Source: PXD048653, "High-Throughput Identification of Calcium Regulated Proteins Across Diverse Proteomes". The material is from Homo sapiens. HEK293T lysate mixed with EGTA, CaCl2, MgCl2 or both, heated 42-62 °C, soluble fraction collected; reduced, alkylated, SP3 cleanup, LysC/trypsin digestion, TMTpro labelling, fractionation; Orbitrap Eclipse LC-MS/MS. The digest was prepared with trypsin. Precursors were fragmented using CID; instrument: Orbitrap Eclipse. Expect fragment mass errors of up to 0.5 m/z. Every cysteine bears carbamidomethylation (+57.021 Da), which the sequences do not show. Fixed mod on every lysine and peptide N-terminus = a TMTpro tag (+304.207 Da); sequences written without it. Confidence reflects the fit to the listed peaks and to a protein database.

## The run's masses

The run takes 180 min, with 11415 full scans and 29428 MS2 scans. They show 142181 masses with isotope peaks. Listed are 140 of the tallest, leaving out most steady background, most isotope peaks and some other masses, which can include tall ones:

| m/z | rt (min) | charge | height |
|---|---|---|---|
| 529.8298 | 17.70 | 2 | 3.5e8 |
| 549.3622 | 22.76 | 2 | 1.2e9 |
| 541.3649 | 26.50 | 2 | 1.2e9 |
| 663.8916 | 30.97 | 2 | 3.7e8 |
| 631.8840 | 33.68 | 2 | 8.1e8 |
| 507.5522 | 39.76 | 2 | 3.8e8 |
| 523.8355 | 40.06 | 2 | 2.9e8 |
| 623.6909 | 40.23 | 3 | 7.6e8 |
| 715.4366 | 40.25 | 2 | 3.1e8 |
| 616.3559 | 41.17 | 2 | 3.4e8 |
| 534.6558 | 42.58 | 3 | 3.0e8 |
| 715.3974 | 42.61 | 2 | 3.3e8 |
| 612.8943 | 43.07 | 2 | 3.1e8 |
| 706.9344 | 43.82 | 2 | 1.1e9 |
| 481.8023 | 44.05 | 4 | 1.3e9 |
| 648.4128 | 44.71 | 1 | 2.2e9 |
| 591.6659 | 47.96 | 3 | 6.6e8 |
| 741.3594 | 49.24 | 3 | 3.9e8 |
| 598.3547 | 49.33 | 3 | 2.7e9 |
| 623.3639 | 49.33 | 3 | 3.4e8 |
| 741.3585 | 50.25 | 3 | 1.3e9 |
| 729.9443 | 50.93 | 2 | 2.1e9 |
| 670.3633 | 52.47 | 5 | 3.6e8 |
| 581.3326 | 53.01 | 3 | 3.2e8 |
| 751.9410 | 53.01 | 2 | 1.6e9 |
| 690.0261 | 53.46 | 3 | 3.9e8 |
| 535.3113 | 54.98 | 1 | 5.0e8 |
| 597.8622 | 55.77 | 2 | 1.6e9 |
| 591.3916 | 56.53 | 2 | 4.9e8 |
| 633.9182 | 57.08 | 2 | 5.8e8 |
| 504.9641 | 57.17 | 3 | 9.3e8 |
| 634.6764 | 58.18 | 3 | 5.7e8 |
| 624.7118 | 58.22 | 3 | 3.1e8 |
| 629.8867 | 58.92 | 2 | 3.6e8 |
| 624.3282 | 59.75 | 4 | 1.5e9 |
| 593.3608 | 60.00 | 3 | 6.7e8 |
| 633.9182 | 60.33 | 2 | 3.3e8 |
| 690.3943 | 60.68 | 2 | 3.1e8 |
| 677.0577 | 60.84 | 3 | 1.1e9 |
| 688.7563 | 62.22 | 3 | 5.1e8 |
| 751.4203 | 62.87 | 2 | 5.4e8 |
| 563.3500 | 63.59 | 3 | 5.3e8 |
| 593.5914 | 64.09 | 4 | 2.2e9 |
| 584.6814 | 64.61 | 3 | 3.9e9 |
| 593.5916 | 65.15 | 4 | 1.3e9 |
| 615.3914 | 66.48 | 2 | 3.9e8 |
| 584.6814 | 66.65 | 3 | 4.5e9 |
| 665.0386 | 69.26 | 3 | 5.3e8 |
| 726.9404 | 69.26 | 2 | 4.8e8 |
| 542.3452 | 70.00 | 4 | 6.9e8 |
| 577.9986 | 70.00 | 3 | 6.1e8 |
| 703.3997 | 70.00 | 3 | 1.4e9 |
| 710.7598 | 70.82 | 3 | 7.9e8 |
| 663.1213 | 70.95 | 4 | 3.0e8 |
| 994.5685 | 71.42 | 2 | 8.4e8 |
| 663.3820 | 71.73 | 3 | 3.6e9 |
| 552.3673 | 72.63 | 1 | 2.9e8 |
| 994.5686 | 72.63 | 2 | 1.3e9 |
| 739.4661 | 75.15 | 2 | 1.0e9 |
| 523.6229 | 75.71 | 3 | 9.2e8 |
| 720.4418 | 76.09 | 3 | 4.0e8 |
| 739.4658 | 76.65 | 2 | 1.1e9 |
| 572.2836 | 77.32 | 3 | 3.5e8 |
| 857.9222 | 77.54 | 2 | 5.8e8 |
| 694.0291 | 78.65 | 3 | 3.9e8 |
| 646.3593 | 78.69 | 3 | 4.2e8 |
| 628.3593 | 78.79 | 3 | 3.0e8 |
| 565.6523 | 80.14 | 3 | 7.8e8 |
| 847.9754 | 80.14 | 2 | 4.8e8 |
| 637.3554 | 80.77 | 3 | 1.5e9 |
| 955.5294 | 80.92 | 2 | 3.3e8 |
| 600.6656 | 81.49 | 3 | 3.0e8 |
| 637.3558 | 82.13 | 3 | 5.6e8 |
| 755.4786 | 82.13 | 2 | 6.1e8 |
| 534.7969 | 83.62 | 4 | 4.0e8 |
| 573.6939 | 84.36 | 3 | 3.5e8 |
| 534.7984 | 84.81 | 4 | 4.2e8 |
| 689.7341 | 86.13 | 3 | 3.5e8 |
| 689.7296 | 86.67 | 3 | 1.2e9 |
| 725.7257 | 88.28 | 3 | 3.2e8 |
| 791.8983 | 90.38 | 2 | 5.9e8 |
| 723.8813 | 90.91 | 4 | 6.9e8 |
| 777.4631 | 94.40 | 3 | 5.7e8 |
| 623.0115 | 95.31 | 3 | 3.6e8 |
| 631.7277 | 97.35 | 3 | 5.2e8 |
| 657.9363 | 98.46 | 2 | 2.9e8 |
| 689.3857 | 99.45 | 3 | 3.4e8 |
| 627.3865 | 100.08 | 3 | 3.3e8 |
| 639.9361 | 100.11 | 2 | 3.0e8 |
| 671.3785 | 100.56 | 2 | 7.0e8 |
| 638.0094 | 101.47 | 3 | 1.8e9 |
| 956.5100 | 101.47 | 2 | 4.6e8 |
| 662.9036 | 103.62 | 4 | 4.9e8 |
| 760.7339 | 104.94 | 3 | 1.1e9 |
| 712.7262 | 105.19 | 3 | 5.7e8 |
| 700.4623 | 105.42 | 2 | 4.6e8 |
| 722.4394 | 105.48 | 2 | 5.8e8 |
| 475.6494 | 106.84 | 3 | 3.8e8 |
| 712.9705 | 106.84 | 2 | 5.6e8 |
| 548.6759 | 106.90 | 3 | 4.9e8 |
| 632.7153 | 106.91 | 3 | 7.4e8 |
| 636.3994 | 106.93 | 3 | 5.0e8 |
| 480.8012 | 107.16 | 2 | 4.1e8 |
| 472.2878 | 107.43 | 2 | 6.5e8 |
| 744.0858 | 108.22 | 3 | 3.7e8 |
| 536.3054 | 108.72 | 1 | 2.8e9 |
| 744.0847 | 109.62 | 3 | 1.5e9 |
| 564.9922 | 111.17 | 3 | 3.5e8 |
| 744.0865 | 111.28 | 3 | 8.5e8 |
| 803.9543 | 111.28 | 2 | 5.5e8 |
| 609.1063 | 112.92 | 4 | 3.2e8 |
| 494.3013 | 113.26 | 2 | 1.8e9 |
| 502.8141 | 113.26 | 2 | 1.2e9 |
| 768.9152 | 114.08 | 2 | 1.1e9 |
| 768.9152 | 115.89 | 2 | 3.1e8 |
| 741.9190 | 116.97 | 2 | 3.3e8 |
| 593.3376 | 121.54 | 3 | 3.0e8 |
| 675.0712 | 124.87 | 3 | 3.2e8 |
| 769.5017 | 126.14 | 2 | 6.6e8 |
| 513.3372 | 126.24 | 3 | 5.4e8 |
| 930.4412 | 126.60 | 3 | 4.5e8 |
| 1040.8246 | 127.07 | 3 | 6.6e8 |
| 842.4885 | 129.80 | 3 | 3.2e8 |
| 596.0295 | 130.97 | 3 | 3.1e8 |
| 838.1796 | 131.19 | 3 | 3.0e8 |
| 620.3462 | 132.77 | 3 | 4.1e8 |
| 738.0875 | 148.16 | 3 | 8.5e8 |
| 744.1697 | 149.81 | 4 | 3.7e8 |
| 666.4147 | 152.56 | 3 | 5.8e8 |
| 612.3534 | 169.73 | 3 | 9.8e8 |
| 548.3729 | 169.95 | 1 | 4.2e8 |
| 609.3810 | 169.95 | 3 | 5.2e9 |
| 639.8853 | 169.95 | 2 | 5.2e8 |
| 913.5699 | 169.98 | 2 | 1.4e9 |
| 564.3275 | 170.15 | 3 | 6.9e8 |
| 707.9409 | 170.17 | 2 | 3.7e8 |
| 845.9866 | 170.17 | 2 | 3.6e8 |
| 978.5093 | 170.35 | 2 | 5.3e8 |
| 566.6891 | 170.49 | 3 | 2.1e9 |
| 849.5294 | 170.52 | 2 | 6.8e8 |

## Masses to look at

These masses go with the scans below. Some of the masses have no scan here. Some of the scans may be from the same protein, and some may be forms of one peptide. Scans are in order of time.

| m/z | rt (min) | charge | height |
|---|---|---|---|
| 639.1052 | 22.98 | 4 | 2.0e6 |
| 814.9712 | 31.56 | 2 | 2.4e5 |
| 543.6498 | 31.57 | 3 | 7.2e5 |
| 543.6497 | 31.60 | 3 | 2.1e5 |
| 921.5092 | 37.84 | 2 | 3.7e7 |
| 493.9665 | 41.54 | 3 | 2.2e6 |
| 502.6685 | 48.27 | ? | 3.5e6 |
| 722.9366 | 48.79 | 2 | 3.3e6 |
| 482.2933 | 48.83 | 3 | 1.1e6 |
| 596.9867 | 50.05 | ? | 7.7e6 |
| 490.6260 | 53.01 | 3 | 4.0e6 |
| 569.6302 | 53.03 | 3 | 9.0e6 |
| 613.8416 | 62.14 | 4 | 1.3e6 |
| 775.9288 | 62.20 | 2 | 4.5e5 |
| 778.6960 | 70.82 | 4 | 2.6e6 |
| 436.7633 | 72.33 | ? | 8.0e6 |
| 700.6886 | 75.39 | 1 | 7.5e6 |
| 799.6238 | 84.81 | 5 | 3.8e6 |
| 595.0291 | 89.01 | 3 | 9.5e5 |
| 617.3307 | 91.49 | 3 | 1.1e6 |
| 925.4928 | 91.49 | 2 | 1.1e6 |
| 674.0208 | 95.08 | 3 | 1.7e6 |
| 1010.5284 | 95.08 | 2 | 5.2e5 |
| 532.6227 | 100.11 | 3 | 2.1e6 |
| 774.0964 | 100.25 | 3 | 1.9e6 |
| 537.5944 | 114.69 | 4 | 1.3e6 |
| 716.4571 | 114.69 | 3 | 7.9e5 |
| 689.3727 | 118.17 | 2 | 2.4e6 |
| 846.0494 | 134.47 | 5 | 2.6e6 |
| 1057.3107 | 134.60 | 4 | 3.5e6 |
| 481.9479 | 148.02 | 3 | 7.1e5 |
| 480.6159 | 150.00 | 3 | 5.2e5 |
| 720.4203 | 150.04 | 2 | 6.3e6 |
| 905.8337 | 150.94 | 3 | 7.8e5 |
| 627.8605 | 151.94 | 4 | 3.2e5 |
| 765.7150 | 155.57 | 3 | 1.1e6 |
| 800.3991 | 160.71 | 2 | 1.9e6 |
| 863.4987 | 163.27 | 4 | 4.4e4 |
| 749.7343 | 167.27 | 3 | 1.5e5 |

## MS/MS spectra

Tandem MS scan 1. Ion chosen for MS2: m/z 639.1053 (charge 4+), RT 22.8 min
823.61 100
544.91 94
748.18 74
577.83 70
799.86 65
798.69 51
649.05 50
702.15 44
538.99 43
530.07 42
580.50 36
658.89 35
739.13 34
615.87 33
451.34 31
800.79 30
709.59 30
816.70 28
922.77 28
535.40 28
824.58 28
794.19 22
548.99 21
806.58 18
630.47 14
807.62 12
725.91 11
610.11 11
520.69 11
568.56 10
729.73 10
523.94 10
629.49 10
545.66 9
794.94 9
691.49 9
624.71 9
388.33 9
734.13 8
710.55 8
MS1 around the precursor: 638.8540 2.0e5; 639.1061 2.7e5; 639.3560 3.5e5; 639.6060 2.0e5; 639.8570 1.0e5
Proposed sequence: EKTEAEPTHVNEEK (0.99)
Source protein: A-kinase anchor protein 12 (AKAP12, Q02952)
Ion assignments:
451.34: y1
530.07: y11(3+)
544.91: b9(3+)
548.99: b4(2+)
577.83: b10(3+)
580.50: y2
615.87: b11(3+)
629.49: y8(2+)
649.05: b6(2+)
658.89: b12(3+)
691.49: y3-H2O
702.15: b13(3+)
709.59: y3
710.55: y3+i
729.73: y10(2+)
748.18: b8(2+)
794.19: y11(2+)
806.58: y4-NH3
807.62: y4-NH3+i
816.70: b9(2+)
823.61: y4
824.58: y4+i
922.77: y5

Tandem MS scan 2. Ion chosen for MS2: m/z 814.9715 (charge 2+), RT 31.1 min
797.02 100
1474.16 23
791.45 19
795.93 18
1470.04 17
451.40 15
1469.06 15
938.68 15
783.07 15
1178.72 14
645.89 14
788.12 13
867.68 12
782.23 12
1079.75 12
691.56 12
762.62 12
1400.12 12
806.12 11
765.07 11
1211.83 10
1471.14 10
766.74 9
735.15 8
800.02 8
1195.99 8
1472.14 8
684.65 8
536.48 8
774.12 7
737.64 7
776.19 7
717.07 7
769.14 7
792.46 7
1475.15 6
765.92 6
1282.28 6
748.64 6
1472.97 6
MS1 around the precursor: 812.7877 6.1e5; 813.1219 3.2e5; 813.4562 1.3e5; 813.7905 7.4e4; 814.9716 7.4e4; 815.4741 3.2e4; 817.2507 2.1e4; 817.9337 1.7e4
Proposed sequence: ESAVASTEVK (0.98)
Source protein: Histone deacetylase 4 (HDAC4, P56524)
Ion assignments:
451.40: y1
691.56: b4
762.62: b5
806.12: prec-H2O(2+)
867.68: y5
938.68: y6
1079.75: b8
1178.72: b9
1195.99: y9

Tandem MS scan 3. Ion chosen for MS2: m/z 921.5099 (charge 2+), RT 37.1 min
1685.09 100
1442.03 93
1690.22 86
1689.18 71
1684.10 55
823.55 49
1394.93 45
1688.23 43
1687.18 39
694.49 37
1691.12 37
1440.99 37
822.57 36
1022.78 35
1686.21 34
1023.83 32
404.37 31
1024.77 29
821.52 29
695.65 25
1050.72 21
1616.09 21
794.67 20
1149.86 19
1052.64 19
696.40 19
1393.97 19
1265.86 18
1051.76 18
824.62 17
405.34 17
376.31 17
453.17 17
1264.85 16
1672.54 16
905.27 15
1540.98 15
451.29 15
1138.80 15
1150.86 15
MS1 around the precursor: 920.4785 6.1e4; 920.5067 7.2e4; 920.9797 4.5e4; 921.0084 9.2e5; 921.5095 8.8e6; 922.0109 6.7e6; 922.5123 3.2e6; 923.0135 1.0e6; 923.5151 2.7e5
Proposed sequence: VGGTSDVEVNEK (0.30)
Source protein: 60 kDa heat shock protein, mitochondrial (HSPD1, P10809), if the peptide is right
Ion assignments:
376.31: a1
404.37: b1
451.29: y1
694.49: y3
821.52: b6

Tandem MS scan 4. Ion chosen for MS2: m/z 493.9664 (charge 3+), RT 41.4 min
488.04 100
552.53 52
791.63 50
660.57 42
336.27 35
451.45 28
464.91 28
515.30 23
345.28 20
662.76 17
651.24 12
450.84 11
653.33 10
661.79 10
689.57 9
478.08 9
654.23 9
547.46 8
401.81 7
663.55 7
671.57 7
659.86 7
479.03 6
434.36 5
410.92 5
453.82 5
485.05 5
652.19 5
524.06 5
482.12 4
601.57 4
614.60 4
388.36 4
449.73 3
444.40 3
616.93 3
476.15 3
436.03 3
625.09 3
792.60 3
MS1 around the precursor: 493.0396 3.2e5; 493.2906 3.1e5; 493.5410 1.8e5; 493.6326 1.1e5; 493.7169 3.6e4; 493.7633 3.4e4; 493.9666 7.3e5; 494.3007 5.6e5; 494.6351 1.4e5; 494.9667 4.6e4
Proposed sequence: EILMHTK (0.99)
Source protein: DNA polymerase alpha catalytic subunit (POLA1, P09884)
Ion assignments:
345.28: y3(2+)
410.92: y4(2+)
434.36: b1
451.45: y1
464.91: b5(2+)
488.04: prec-H2O(3+)
524.06: y6(2+)
547.46: b2
552.53: y2
660.57: b3
671.57: y3-H2O
689.57: y3
791.63: b4
792.60: b4+i

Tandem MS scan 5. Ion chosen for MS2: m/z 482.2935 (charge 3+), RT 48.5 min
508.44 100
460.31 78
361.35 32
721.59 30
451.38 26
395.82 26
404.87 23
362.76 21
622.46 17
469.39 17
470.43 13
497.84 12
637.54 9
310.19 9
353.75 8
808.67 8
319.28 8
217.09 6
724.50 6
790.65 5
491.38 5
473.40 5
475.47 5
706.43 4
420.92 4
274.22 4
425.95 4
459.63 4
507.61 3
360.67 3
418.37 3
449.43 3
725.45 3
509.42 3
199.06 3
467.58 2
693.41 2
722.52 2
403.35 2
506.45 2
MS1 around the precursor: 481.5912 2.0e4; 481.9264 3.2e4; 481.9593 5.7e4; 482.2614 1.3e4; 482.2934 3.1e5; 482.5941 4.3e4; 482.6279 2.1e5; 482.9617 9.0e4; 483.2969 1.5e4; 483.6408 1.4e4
Proposed sequence: AVFVSEGK (0.99)
Source protein: Coronin-1A (CORO1A, P31146)
Ion assignments:
319.28: y3(2+)
353.75: y4-H2O(2+)
361.35: b4(2+)
362.76: y4(2+)
395.82: b5-H2O(2+)
403.35: y5-H2O(2+)
404.87: b5(2+)
451.38: y1
460.31: b6-H2O(2+)
469.39: b6(2+)
475.47: b2
491.38: y2-NH3
497.84: b7(2+)
508.44: y2
509.42: y2+i
622.46: b3
637.54: y3
721.59: b4
722.52: b4+i
724.50: y4
725.45: y4+i
790.65: b5-H2O
808.67: b5

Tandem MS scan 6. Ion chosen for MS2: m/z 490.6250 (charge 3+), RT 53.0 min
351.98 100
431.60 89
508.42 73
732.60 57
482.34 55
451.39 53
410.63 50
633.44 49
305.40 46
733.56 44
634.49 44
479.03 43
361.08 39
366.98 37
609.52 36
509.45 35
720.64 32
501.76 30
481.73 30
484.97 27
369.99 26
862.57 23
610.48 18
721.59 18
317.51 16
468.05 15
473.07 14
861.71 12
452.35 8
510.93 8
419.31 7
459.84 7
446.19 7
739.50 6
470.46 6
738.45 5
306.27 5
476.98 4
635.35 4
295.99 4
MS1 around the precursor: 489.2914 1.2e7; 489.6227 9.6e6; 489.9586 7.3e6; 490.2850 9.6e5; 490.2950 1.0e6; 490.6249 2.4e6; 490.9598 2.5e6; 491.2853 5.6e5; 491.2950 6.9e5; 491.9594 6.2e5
Proposed sequence: AWAVETGK (0.99)
Source protein: Interferon regulatory factor 6 (IRF6, O14896)
Ion assignments:
305.40: y3(2+)
366.98: b4(2+)
369.99: y4(2+)
419.31: y5(2+)
431.60: b5(2+)
451.39: y1
452.35: y1+i
473.07: b6-H2O(2+)
481.73: b6(2+)
484.97: prec-H2O(3+)
508.42: y2
609.52: y3
610.48: y3+i
633.44: b3
732.60: b4
738.45: y4

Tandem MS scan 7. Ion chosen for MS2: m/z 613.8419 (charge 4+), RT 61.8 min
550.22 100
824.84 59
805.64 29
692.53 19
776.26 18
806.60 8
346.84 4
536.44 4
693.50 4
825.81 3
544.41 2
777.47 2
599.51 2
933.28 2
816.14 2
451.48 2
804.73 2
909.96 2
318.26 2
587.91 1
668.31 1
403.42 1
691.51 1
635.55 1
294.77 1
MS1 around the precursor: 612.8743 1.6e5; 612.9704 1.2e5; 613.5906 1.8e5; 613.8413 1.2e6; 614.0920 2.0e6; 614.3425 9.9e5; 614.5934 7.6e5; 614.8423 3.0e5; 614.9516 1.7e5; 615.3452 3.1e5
Proposed sequence: ACVGLPPQNHMLLEHK (0.99)
Source protein: Inositol-3-phosphate synthase 1 (ISYNA1, Q9NPH2)
Ion assignments:
346.84: b4(2+)
536.44: b2
550.22: y11(3+)
692.53: b4
693.50: b4+i
776.26: y10(2+)
805.64: b5
806.60: b5+i
824.84: y11(2+)

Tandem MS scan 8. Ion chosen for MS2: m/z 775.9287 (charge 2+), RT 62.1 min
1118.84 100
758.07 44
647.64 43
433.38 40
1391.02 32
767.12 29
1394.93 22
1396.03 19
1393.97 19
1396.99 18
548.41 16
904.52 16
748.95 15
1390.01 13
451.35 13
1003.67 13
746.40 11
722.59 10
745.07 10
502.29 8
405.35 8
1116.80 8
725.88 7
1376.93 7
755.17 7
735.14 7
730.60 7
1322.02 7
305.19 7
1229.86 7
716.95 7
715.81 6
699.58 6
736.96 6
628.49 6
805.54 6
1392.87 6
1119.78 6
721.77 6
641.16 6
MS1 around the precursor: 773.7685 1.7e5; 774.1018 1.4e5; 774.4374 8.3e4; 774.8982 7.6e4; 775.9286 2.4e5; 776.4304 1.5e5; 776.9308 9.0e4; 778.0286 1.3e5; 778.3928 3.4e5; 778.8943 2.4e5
Proposed sequence: QPSEQELLFR (0.99)
Source protein: Histone deacetylase 4 (HDAC4, P56524)
Ion assignments:
305.19: y2-NH3
405.35: a1
433.38: b1
548.41: y4
746.40: b4
767.12: prec-H2O(2+)
805.54: y6
1003.67: b6
1116.80: b7
1118.84: y9
1119.78: y9+i
1229.86: b8
1376.93: b9

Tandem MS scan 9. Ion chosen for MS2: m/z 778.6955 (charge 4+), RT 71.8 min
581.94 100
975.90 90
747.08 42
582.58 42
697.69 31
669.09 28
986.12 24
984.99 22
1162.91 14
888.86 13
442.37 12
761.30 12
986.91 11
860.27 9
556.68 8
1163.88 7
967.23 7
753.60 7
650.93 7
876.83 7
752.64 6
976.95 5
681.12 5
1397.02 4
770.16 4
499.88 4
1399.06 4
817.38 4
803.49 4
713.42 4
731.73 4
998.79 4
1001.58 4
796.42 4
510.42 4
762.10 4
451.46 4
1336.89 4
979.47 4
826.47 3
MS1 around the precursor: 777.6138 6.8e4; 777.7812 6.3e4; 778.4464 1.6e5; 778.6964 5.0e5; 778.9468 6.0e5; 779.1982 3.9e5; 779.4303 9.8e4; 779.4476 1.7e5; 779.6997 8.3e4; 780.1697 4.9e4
Proposed sequence: RVVGSPFDPTTEQGPQIDKK (0.99)
Source protein: Retinal dehydrogenase 2 (ALDH1A2, O94788)
Ion assignments:
442.37: y2(2+)
451.46: y1
499.88: y3(2+)
581.94: b8(2+)
650.93: y12(3+)
669.09: y6(2+)
681.12: b10(2+)
697.69: y7(2+)
731.73: b11(2+)
761.30: y8(2+)
803.49: b5
860.27: b13(2+)
876.83: y10(2+)
888.86: b14(2+)
975.90: y12(2+)
998.79: y3
1162.91: b8
1163.88: b8+i
1336.89: y6

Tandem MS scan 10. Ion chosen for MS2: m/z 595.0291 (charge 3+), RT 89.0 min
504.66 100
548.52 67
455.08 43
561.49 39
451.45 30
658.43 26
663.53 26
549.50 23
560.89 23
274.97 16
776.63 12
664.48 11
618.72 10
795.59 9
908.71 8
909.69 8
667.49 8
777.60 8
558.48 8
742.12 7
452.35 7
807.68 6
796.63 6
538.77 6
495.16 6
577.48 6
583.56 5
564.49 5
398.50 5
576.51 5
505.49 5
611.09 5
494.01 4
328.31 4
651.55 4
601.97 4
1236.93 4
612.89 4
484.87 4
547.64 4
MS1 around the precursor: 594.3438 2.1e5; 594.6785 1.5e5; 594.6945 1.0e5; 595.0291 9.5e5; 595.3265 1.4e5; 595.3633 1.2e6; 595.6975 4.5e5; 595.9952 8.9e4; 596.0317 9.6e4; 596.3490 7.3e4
Proposed sequence: AAYAGGLVLDPK (0.90)
Source protein: DNA polymerase alpha catalytic subunit (POLA1, P09884)
Ion assignments:
274.97: y2(2+)
398.50: b6(2+)
451.45: y1
452.35: y1+i
455.08: b7(2+)
495.16: y6(2+)
504.66: b8(2+)
548.52: y2
549.50: y2+i
560.89: b9(2+)
618.72: b10(2+)
663.53: y3
664.48: y3+i
776.63: y4
795.59: b6
796.63: b6+i
908.71: b7

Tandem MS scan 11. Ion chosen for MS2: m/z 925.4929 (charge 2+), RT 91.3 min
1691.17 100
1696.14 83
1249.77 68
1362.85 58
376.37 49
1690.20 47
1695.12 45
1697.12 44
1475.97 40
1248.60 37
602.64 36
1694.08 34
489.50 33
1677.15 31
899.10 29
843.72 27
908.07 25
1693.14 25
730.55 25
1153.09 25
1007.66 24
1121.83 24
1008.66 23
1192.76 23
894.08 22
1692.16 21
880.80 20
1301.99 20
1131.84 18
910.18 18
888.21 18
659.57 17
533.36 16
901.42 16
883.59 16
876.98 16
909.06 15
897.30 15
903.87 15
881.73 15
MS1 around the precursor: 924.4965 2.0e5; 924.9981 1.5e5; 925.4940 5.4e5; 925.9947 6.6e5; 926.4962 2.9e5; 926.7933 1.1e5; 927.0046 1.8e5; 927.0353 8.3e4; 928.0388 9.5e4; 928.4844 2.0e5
Proposed sequence: ALLGALCQGEASAER (0.99)
Source protein: tRNA (guanosine(18)-2'-O)-methyltransferase TARBP1 (TARBP1, Q13395)
Ion assignments:
376.37: b1
489.50: b2
533.36: y5
602.64: b3
659.57: b4
730.55: b5
843.72: b6
1007.66: y9
1131.84: b8
1248.60: y12
1475.97: b12

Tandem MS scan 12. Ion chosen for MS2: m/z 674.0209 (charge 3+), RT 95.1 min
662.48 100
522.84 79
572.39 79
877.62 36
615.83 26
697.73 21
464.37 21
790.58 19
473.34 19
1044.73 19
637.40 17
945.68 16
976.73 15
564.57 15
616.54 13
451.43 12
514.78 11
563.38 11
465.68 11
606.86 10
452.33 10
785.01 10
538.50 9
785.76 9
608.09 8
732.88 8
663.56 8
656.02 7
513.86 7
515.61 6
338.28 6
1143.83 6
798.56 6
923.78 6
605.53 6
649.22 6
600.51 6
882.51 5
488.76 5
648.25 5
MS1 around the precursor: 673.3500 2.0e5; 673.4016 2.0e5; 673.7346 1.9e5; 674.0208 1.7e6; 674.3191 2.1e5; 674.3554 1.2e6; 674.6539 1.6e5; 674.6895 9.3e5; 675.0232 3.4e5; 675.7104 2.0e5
Proposed sequence: M[Oxidation]STGTFVVSQPLNYR (0.99)
Source protein: 4-trimethylaminobutyraldehyde dehydrogenase (ALDH9A1, P49189)
Ion assignments:
338.28: y2
473.34: b6(2+)
488.76: y8(2+)
513.86: b7-H2O(2+)
522.84: b7(2+)
538.50: y9(2+)
563.38: b8-H2O(2+)
572.39: b8(2+)
615.83: b9(2+)
662.48: y5
663.56: y5+i
785.01: y14(2+) or b12(2+)
790.58: y6
798.56: b5
877.62: y7
923.78: b14(2+)
945.68: b6
976.73: y8
1044.73: b7
1143.83: b8

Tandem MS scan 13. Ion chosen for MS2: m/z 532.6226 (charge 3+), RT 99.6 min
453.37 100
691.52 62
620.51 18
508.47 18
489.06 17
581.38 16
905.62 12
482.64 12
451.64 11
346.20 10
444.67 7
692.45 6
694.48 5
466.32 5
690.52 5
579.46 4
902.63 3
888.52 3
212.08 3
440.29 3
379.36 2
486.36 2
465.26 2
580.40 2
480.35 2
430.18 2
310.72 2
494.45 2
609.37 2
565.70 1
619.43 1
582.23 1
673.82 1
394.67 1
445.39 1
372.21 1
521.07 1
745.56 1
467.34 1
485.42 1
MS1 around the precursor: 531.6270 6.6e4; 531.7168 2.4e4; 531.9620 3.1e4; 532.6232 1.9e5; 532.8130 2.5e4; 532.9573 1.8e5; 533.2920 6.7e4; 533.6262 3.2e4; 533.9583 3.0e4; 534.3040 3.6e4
Proposed sequence: ALMAPNLDSFGR (0.99)
Source protein: PAX3- and PAX7-binding protein 1 (PAXBP1, Q9Y5B6)
Ion assignments:
379.36: y3
451.64: b6(2+)
453.37: y8(2+)
466.32: y4
467.34: y4+i
489.06: y9(2+)
508.47: b7(2+)
581.38: y5
582.23: y5+i
620.51: b3
691.52: b4
692.45: b4+i
694.48: y6
888.52: y8-NH3
902.63: b6
905.62: y8

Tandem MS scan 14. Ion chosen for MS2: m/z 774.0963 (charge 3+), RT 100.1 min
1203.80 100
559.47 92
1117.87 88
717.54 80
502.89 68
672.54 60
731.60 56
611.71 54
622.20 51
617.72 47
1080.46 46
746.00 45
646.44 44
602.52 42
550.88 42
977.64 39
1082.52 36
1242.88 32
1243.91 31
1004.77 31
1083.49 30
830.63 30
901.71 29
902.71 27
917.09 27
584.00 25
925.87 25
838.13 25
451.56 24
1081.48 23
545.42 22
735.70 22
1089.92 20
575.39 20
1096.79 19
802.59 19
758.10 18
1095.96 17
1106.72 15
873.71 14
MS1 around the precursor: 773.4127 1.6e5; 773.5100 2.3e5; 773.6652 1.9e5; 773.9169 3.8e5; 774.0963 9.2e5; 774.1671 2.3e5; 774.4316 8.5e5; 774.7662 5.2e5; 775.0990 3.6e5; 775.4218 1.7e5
Proposed sequence: PRPSVYIPEFIAANQSAR (0.90)
Source protein: Inositol-3-phosphate synthase 1 (ISYNA1, Q9NPH2)
Ion assignments:
502.89: b6(2+)
559.47: b7(2+)
575.39: y5
602.52: y11(2+)
646.44: y6
672.54: b9(2+)
717.54: y7
746.00: b10(2+)
802.59: b11(2+)
830.63: y8
838.13: b12(2+)
977.64: y9
1004.77: b6
1089.92: a7
1106.72: y10
1117.87: b7
1203.80: y11

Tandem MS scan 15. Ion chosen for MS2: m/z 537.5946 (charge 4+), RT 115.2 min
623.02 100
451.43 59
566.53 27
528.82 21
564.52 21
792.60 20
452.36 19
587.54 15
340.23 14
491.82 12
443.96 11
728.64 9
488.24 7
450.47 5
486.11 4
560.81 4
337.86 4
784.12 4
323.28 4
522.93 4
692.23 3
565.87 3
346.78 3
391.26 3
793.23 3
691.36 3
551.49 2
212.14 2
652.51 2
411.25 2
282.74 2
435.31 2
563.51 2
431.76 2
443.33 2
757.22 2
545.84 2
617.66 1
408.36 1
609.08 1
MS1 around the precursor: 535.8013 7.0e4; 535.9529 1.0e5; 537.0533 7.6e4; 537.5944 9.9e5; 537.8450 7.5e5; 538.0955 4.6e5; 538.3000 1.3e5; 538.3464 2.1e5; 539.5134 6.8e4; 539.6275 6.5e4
Proposed sequence: PLHPLLVVAPNQLK (0.99)
Source protein: Zinc phosphodiesterase ELAC protein 2 (ELAC2, Q9BQ52)
Ion assignments:
346.78: y3(2+)
451.43: y1
452.36: y1+i
564.52: y2
623.02: b9(2+)
652.51: b3
728.64: b11(2+)
792.60: b12(2+)

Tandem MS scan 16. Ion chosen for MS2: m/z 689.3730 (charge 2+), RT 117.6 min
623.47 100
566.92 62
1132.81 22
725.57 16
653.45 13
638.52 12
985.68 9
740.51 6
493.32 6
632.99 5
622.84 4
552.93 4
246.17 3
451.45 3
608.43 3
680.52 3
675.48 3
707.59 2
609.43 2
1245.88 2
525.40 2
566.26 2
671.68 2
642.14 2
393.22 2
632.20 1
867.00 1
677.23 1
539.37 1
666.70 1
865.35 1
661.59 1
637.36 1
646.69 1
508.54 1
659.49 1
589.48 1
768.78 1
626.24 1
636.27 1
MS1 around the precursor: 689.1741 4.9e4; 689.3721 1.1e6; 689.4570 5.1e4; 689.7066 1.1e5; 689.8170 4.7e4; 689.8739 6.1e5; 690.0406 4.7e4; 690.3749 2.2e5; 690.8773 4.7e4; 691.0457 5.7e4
Proposed sequence: GYISPYFIN (0.99)
Source protein: 60 kDa heat shock protein, mitochondrial (HSPD1, P10809)
Ion assignments:
246.17: y2
525.40: b2
638.52: b3
653.45: y5
680.52: prec-H2O(2+)
707.59: b4-H2O
725.57: b4
740.51: y6
985.68: b6
1132.81: b7
1245.88: b8

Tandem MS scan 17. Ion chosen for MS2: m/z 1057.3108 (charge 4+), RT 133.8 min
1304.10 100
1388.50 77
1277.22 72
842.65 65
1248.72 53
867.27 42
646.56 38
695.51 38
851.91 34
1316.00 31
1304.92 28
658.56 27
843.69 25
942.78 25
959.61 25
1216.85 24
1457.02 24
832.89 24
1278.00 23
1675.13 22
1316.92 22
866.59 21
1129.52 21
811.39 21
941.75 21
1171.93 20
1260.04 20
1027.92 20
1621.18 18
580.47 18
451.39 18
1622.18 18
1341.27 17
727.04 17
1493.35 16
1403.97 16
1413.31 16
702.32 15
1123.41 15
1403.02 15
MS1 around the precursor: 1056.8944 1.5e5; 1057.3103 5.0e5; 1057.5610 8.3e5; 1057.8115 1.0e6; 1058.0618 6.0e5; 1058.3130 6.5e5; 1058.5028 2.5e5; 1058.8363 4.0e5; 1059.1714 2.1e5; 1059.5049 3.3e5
Proposed sequence: VELPSEEQVSGSQGPSEEKPAPLATEVFDEK (0.99)
Source protein: A-kinase anchor protein 12 (AKAP12, Q02952)
Ion assignments:
451.39: y1
580.47: y2
646.56: b3
658.56: b9(2+)
695.51: y3
727.04: y10(2+)
811.39: y12(2+)
832.89: y17(3+)
842.65: y4
843.69: y4+i
851.91: y18(3+)
866.59: b14(2+)
941.75: y5
959.61: b6
1171.93: y7
1216.85: b8
1304.10: b19(2+)
1316.00: b9
1316.92: b9+i
1403.02: b10
1403.97: y21-H2O(2+)
1621.18: y12
1622.18: y12+i
1675.13: b13

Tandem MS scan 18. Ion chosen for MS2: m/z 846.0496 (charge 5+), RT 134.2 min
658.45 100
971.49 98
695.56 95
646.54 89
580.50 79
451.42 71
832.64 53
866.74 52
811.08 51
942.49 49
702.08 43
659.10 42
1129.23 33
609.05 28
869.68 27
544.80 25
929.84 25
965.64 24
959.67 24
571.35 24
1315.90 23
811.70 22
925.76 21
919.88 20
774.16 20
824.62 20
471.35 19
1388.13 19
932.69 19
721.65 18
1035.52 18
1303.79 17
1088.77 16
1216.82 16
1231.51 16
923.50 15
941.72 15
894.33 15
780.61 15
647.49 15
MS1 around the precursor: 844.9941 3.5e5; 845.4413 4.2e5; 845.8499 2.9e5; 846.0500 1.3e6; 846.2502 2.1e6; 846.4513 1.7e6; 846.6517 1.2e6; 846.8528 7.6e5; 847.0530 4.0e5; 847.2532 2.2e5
Same neutral mass as scan 17, at another charge and at about the same time. Shared peaks include that scan's b14(2+), b19(2+), y1, y2, y3, y5, y12(2+) and y17(3+).
Proposed sequence: VELPSEEQVSGSQGPSEEKPAPLATEVFDEK (0.99)
Source protein: A-kinase anchor protein 12 (AKAP12, Q02952)
Ion assignments:
451.42: y1
471.35: y5(2+)
580.50: y2
609.05: b8(2+)
646.54: b3
647.49: b3+i
658.45: b9(2+)
695.56: y3
702.08: b10(2+)
774.16: b12(2+)
811.08: y12(2+)
824.62: y4-H2O
832.64: y17(3+)
866.74: b14(2+)
894.33: y19(3+)
923.50: y20(3+) or y5-H2O
941.72: y5
942.49: y21(3+)
959.67: b6
971.49: y22(3+)
1088.77: b7
1216.82: b8
1303.79: b19(2+)
1315.90: b9
1388.13: b21(2+)

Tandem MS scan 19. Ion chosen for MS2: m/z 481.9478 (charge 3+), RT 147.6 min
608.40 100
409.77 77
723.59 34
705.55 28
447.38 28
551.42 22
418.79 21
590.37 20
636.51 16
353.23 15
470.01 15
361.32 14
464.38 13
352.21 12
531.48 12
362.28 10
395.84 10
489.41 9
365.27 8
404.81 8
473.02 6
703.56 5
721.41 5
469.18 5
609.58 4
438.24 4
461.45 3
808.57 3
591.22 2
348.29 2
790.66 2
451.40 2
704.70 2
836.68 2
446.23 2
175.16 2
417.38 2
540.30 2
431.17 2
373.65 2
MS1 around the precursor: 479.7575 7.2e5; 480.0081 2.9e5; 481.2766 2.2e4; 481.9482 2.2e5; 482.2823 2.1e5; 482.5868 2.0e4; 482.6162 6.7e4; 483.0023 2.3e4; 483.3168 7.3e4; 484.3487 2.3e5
Proposed sequence: LAFSLGSVW[Trp->Kynurenin]R (0.90)
Source protein: Retinal dehydrogenase 2 (ALDH1A2, O94788)
Ion assignments:
348.29: y2-NH3
361.32: y6(2+)
365.27: y2
395.84: y7-H2O(2+)
404.81: y7(2+)
409.77: b5-H2O(2+)
418.79: b5(2+)
447.38: b6(2+) or y3-NH3
461.45: a2
464.38: y3
489.41: b2
531.48: b8-H2O(2+)
551.42: y4
590.37: y5-H2O
591.22: y5-H2O+i
608.40: y5
609.58: y5+i
636.51: b3
703.56: y6-H2O
704.70: y6-H2O+i
705.55: b4-H2O
721.41: y6
723.59: b4
808.57: y7
836.68: b5

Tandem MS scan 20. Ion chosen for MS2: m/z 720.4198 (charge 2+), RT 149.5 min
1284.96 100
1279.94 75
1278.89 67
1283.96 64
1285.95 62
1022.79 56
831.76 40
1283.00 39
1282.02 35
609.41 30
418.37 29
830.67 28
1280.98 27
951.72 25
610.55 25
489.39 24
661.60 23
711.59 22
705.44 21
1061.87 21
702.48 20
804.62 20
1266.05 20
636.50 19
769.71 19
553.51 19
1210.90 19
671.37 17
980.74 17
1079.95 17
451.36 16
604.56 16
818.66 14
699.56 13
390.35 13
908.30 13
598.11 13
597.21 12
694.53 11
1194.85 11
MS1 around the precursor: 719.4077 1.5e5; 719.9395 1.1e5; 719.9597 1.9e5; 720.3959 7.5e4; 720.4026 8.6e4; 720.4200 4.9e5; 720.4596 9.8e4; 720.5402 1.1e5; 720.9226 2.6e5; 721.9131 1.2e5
Relative to scan 19, this peptide measures about 4.00 Da lighter. The peaks in common include scan 19's b2 and b3. Moved by the same mass: scan 19's y5 to 604.56, y7 to 804.62.
Proposed sequence: LAFSLGSVWR (0.99)
Source protein: Retinal dehydrogenase 2 (ALDH1A2, O94788)
Ion assignments:
390.35: a1
418.37: b1
489.39: b2
604.56: y5
636.50: b3
699.56: y6-H2O
705.44: b4-H2O
711.59: prec-H2O(2+)
804.62: y7
818.66: b5-H2O
951.72: y8
980.74: b7
1022.79: y9
1061.87: b8-H2O
1079.95: b8
1266.05: b9

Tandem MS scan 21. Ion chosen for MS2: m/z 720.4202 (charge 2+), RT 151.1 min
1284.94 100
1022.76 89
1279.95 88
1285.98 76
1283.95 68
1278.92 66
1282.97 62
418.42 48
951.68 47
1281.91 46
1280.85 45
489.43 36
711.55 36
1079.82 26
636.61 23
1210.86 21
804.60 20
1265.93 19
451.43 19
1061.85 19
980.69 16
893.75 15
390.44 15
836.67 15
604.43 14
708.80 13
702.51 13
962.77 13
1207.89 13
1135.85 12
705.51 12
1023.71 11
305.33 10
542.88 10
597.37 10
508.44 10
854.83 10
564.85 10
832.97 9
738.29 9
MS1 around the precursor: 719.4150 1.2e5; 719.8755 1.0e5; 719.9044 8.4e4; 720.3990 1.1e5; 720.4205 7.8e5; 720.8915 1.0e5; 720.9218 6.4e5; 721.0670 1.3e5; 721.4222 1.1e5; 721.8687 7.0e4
The same precursor as scan 20, but 2 min later. Shared peaks include scan 20's b3, b7, b8, b9, y5, y7, y8 and y9.
Proposed sequence: LAFSLGSVWR (0.99)
Source protein: Retinal dehydrogenase 2 (ALDH1A2, O94788)
Ion assignments:
390.44: a1
418.42: b1
489.43: b2
604.43: y5
636.61: b3
705.51: b4-H2O
711.55: prec-H2O(2+)
804.60: y7
836.67: b5
893.75: b6
951.68: y8
962.77: b7-H2O
980.69: b7
1022.76: y9
1023.71: y9+i
1061.85: b8-H2O
1079.82: b8
1265.93: b9

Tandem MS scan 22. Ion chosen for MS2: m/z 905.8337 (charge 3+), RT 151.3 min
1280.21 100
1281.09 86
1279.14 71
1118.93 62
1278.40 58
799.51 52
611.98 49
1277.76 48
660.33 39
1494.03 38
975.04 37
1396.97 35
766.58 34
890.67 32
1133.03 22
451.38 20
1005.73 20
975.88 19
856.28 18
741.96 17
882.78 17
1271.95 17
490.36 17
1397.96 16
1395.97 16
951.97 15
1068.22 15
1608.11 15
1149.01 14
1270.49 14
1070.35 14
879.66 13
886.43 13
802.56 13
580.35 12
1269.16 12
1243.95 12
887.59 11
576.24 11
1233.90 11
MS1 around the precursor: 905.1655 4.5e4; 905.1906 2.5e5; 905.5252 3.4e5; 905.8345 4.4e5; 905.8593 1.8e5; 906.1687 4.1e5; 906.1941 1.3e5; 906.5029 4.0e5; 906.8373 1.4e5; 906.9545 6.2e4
Proposed sequence: KLEENPYDLDAW[Dioxidation]SILIR (0.80)
Source protein: Cleavage stimulation factor subunit 3 (CSTF3, Q12996), if the peptide is right
Ion assignments:
490.36: b3(2+)
611.98: b5(2+)
741.96: b7(2+)
799.51: b8(2+)
802.56: y6-NH3
856.28: b9(2+)
890.67: y7
951.97: a3
1005.73: y8
1118.93: y9
1233.90: y10
1396.97: y11
1397.96: y11+i
1494.03: y12
1608.11: y13

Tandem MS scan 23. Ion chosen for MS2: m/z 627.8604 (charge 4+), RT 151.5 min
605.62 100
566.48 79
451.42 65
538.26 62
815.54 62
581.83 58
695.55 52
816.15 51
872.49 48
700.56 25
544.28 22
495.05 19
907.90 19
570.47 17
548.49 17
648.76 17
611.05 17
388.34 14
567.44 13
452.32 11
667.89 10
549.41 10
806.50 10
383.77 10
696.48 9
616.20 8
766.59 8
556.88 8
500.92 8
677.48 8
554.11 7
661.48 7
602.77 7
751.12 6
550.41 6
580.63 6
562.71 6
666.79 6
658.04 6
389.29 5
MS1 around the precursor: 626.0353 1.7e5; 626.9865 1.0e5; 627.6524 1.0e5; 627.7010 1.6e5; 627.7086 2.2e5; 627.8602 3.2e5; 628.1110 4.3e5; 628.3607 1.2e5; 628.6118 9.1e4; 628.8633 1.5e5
Proposed sequence: KCLELFTELAEDK (0.99)
Source protein: Heat shock protein HSP 90-alpha (HSP90AA1, P07900)
Ion assignments:
383.77: y4(2+)
451.42: y1
452.32: y1+i
548.49: y2-H2O
566.48: y2
567.44: y2+i
570.47: b4(2+)
677.48: y3-H2O
695.55: y3
696.48: y3+i
700.56: b6(2+)
751.12: b7(2+)
766.59: y4
806.50: y11(2+) or b8-H2O(2+)
815.54: b8(2+)
872.49: b9(2+)
907.90: b10(2+)

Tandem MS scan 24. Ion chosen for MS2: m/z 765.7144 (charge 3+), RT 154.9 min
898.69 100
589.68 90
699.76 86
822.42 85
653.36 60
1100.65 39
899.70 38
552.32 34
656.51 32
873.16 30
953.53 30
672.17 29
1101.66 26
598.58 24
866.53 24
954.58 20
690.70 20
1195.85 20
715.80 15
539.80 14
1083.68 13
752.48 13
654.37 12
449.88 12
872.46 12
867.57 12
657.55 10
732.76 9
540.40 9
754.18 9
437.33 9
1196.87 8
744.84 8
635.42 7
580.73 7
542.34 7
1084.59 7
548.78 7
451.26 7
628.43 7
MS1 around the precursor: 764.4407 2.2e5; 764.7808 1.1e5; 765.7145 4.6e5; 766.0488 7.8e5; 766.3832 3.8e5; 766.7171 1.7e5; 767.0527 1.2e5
Proposed sequence: GFFIEPTVFSNVTDDM[Oxidation]R (0.99)
Source protein: Retinal dehydrogenase 2 (ALDH1A2, O94788)
Ion assignments:
437.33: y3
449.88: b5(2+)
552.32: y4
589.68: b8-H2O(2+)
598.58: b8(2+)
628.43: a3
635.42: y5-H2O
653.36: y5
654.37: y5+i
656.51: b3
657.55: b3+i
672.17: b9(2+)
690.70: y12-H2O(2+)
699.76: y12(2+)
715.80: b10(2+)
752.48: y6
822.42: b12(2+)
866.53: y7
867.57: y7+i
872.46: b13(2+)
898.69: b5
899.70: b5+i
953.53: y8
954.58: y8+i
1100.65: y9
1101.66: y9+i
1195.85: b8
1196.87: b8+i

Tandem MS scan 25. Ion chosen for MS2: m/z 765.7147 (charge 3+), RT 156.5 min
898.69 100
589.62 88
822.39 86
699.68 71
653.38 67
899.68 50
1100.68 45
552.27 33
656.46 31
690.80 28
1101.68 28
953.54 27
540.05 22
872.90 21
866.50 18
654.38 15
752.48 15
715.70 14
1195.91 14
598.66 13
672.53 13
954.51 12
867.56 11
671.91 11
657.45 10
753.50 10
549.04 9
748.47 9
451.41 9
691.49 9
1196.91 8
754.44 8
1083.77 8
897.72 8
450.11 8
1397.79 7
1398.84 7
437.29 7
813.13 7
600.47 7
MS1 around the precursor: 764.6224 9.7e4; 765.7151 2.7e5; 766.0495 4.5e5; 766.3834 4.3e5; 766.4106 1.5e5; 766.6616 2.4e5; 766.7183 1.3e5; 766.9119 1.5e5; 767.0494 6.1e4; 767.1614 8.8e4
Same precursor as scan 24, but 2 min later. Shared peaks include scan 24's y3, y4, y5, y6, y7, y8, y9 and y12(2+).
Proposed sequence: GFFIEPTVFSNVTDDM[Oxidation]R (0.99)
Source protein: Retinal dehydrogenase 2 (ALDH1A2, O94788)
Ion assignments:
437.29: y3
450.11: b5(2+)
549.04: b7(2+)
552.27: y4
589.62: b8-H2O(2+)
598.66: b8(2+)
600.47: y10(2+)
653.38: y5
654.38: y5+i
656.46: b3
657.45: b3+i
671.91: b9(2+)
699.68: y12(2+)
715.70: b10(2+)
752.48: y6
813.13: b12-H2O(2+)
822.39: b12(2+)
866.50: y7
867.56: y7+i
872.90: b13(2+)
898.69: b5
899.68: b5+i
953.54: y8
954.51: y8+i
1100.68: y9
1101.68: y9+i
1195.91: b8
1196.91: b8+i
1397.79: y12
1398.84: y12+i

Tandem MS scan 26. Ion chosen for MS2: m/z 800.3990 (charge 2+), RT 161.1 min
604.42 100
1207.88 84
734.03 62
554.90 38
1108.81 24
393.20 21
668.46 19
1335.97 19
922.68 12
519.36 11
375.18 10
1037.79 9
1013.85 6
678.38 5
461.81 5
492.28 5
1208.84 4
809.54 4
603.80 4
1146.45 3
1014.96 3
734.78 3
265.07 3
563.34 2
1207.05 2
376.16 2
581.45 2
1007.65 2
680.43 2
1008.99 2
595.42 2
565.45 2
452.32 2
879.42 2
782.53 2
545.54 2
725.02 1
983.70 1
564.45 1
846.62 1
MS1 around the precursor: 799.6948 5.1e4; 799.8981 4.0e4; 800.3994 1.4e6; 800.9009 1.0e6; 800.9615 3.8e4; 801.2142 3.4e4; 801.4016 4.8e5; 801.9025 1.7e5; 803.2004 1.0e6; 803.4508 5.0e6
Proposed sequence: FLDELDAVQMD (0.99)
Source protein: DNA-directed RNA polymerases I and III subunit RPAC1 (POLR1C, O15160)
Ion assignments:
265.07: y2
375.18: y3-H2O
393.20: y3
492.28: y4
563.34: y5
565.45: b2
678.38: y6
809.54: b4
922.68: b5
1037.79: b6
1108.81: b7
1207.88: b8
1208.84: b8+i
1335.97: b9

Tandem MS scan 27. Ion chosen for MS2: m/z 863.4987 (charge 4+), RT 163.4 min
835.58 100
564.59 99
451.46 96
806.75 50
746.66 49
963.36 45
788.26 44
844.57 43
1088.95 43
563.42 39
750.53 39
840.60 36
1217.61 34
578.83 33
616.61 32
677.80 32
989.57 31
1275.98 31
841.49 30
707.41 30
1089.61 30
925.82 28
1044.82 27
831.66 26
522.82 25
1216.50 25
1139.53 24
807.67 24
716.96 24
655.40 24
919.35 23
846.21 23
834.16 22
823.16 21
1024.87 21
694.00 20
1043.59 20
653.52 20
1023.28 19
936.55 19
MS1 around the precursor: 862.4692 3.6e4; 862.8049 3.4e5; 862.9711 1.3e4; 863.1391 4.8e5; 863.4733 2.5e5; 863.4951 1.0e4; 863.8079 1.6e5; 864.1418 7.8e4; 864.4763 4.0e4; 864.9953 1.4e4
Proposed sequence: CIPALDSLTPANEDQKIGIEIIK (0.99)
Source protein: 60 kDa heat shock protein, mitochondrial (HSPD1, P10809)
Ion assignments:
451.46: y1
564.59: y2
677.80: y3
694.00: y13(3+)
746.66: b4
806.75: y4
807.67: y4+i
831.66: a5
1088.95: y14(2+)
1139.53: y15(2+)
1275.98: b9

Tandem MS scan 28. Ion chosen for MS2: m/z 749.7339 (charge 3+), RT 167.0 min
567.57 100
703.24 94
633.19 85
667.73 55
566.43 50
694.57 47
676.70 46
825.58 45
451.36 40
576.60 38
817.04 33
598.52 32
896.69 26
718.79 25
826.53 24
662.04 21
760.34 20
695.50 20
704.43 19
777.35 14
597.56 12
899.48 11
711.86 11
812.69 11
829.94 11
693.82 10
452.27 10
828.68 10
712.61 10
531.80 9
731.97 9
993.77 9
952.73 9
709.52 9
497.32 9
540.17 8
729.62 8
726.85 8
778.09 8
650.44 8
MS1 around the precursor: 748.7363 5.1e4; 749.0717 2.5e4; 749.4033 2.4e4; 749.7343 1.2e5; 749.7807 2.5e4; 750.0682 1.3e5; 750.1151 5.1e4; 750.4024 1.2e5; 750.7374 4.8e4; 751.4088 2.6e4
Proposed sequence: DTEVLMSALSAMQDK (0.99)
Source protein: Macoilin (MACO1, Q8N5G2)
Ion assignments:
451.36: y1
452.27: y1+i
566.43: y2
567.57: b8-H2O(2+)
576.60: b8(2+)
633.19: b9(2+)
650.44: b3
667.73: b10-H2O(2+)
676.70: b10(2+)
693.82: y10(2+)
694.57: y3
695.50: y3+i
703.24: b11-H2O(2+)
711.86: b11(2+)
825.58: y4
826.53: y4+i
896.69: y5
993.77: b6

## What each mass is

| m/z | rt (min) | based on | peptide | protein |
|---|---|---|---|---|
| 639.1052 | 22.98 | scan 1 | EKTEAEPTHVNEEK | AKAP12 |
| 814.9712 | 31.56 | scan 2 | ESAVASTEVK | HDAC4 |
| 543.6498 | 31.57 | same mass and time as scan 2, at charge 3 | ESAVASTEVK | HDAC4 |
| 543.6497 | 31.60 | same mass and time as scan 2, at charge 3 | ESAVASTEVK | HDAC4 |
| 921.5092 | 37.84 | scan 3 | VGGTSDVEVNEK (only a guess) | HSPD1, if the peptide is right |
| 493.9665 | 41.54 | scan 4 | EILMHTK | POLA1 |
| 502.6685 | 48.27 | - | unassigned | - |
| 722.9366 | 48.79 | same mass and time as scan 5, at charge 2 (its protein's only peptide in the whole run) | AVFVSEGK | CORO1A (rests on one peptide) |
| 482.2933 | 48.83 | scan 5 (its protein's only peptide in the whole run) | AVFVSEGK | CORO1A (rests on one peptide) |
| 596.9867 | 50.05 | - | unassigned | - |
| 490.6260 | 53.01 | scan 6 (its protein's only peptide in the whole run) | AWAVETGK | IRF6 (rests on one peptide) |
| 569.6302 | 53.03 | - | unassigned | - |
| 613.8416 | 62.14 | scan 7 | ACVGLPPQNHMLLEHK | ISYNA1 |
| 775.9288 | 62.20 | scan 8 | QPSEQELLFR | HDAC4 |
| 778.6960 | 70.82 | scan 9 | RVVGSPFDPTTEQGPQIDKK | ALDH1A2 |
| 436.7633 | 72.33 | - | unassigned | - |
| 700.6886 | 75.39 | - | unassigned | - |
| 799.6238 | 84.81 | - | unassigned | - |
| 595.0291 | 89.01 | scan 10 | AAYAGGLVLDPK | POLA1 |
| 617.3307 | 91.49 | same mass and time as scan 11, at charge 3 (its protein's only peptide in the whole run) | ALLGALCQGEASAER | TARBP1 (rests on one peptide) |
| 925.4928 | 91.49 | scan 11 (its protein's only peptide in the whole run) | ALLGALCQGEASAER | TARBP1 (rests on one peptide) |
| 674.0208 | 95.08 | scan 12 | M[Oxidation]STGTFVVSQPLNYR | ALDH9A1 |
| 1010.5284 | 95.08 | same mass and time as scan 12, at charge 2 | M[Oxidation]STGTFVVSQPLNYR | ALDH9A1 |
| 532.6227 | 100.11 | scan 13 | ALMAPNLDSFGR | PAXBP1 |
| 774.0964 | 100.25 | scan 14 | PRPSVYIPEFIAANQSAR | ISYNA1 |
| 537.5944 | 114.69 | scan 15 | PLHPLLVVAPNQLK | ELAC2 |
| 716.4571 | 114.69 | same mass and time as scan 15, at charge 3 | PLHPLLVVAPNQLK | ELAC2 |
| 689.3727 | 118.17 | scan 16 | GYISPYFIN | HSPD1 |
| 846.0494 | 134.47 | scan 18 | VELPSEEQVSGSQGPSEEKPAPLATEVFDEK | AKAP12 |
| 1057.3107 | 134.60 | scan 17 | VELPSEEQVSGSQGPSEEKPAPLATEVFDEK | AKAP12 |
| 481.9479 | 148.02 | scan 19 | LAFSLGSVW[Trp->Kynurenin]R | ALDH1A2 |
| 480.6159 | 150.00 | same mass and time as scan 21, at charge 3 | LAFSLGSVWR | ALDH1A2 |
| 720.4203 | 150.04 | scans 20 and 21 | LAFSLGSVWR | ALDH1A2 |
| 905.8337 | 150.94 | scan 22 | KLEENPYDLDAW[Dioxidation]SILIR (uncertain) | CSTF3, if the peptide is right |
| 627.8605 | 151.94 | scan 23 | KCLELFTELAEDK | HSP90AA1 |
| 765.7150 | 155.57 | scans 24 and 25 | GFFIEPTVFSNVTDDM[Oxidation]R | ALDH1A2 |
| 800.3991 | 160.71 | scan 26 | FLDELDAVQMD | POLR1C |
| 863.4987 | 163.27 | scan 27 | CIPALDSLTPANEDQKIGIEIIK | HSPD1 |
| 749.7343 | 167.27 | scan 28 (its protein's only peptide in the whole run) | DTEVLMSALSAMQDK | MACO1 (rests on one peptide) |

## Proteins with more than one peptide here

- Scans 1, 17 and 18: 2 peptides of A-kinase anchor protein 12 (AKAP12, Q02952). These scans cover residues 377-407 and 1344-1357 of its 1782 residues.
- Scans 2 and 8: 2 peptides of Histone deacetylase 4 (HDAC4, P56524). These scans cover residues 163-172 and 582-591 of its 1084 residues.
- Scans 4 and 10: 2 peptides of DNA polymerase alpha catalytic subunit (POLA1, P09884). These scans cover residues 837-848 and 982-988 of its 1462 residues.
- Scans 7 and 14: 2 peptides of Inositol-3-phosphate synthase 1 (ISYNA1, Q9NPH2). These scans cover residues 174-191 and 492-507 of its 558 residues.
- Scans 9, 19, 20, 21, 24 and 25: 3 peptides of Retinal dehydrogenase 2 (ALDH1A2, O94788). These scans cover residues 86-95, 347-366 and 396-412 of its 518 residues.
- Scans 16 and 27: 2 peptides of 60 kDa heat shock protein, mitochondrial (HSPD1, P10809). These scans cover residues 222-230 and 447-469 of its 573 residues. Scan 3 may belong here too.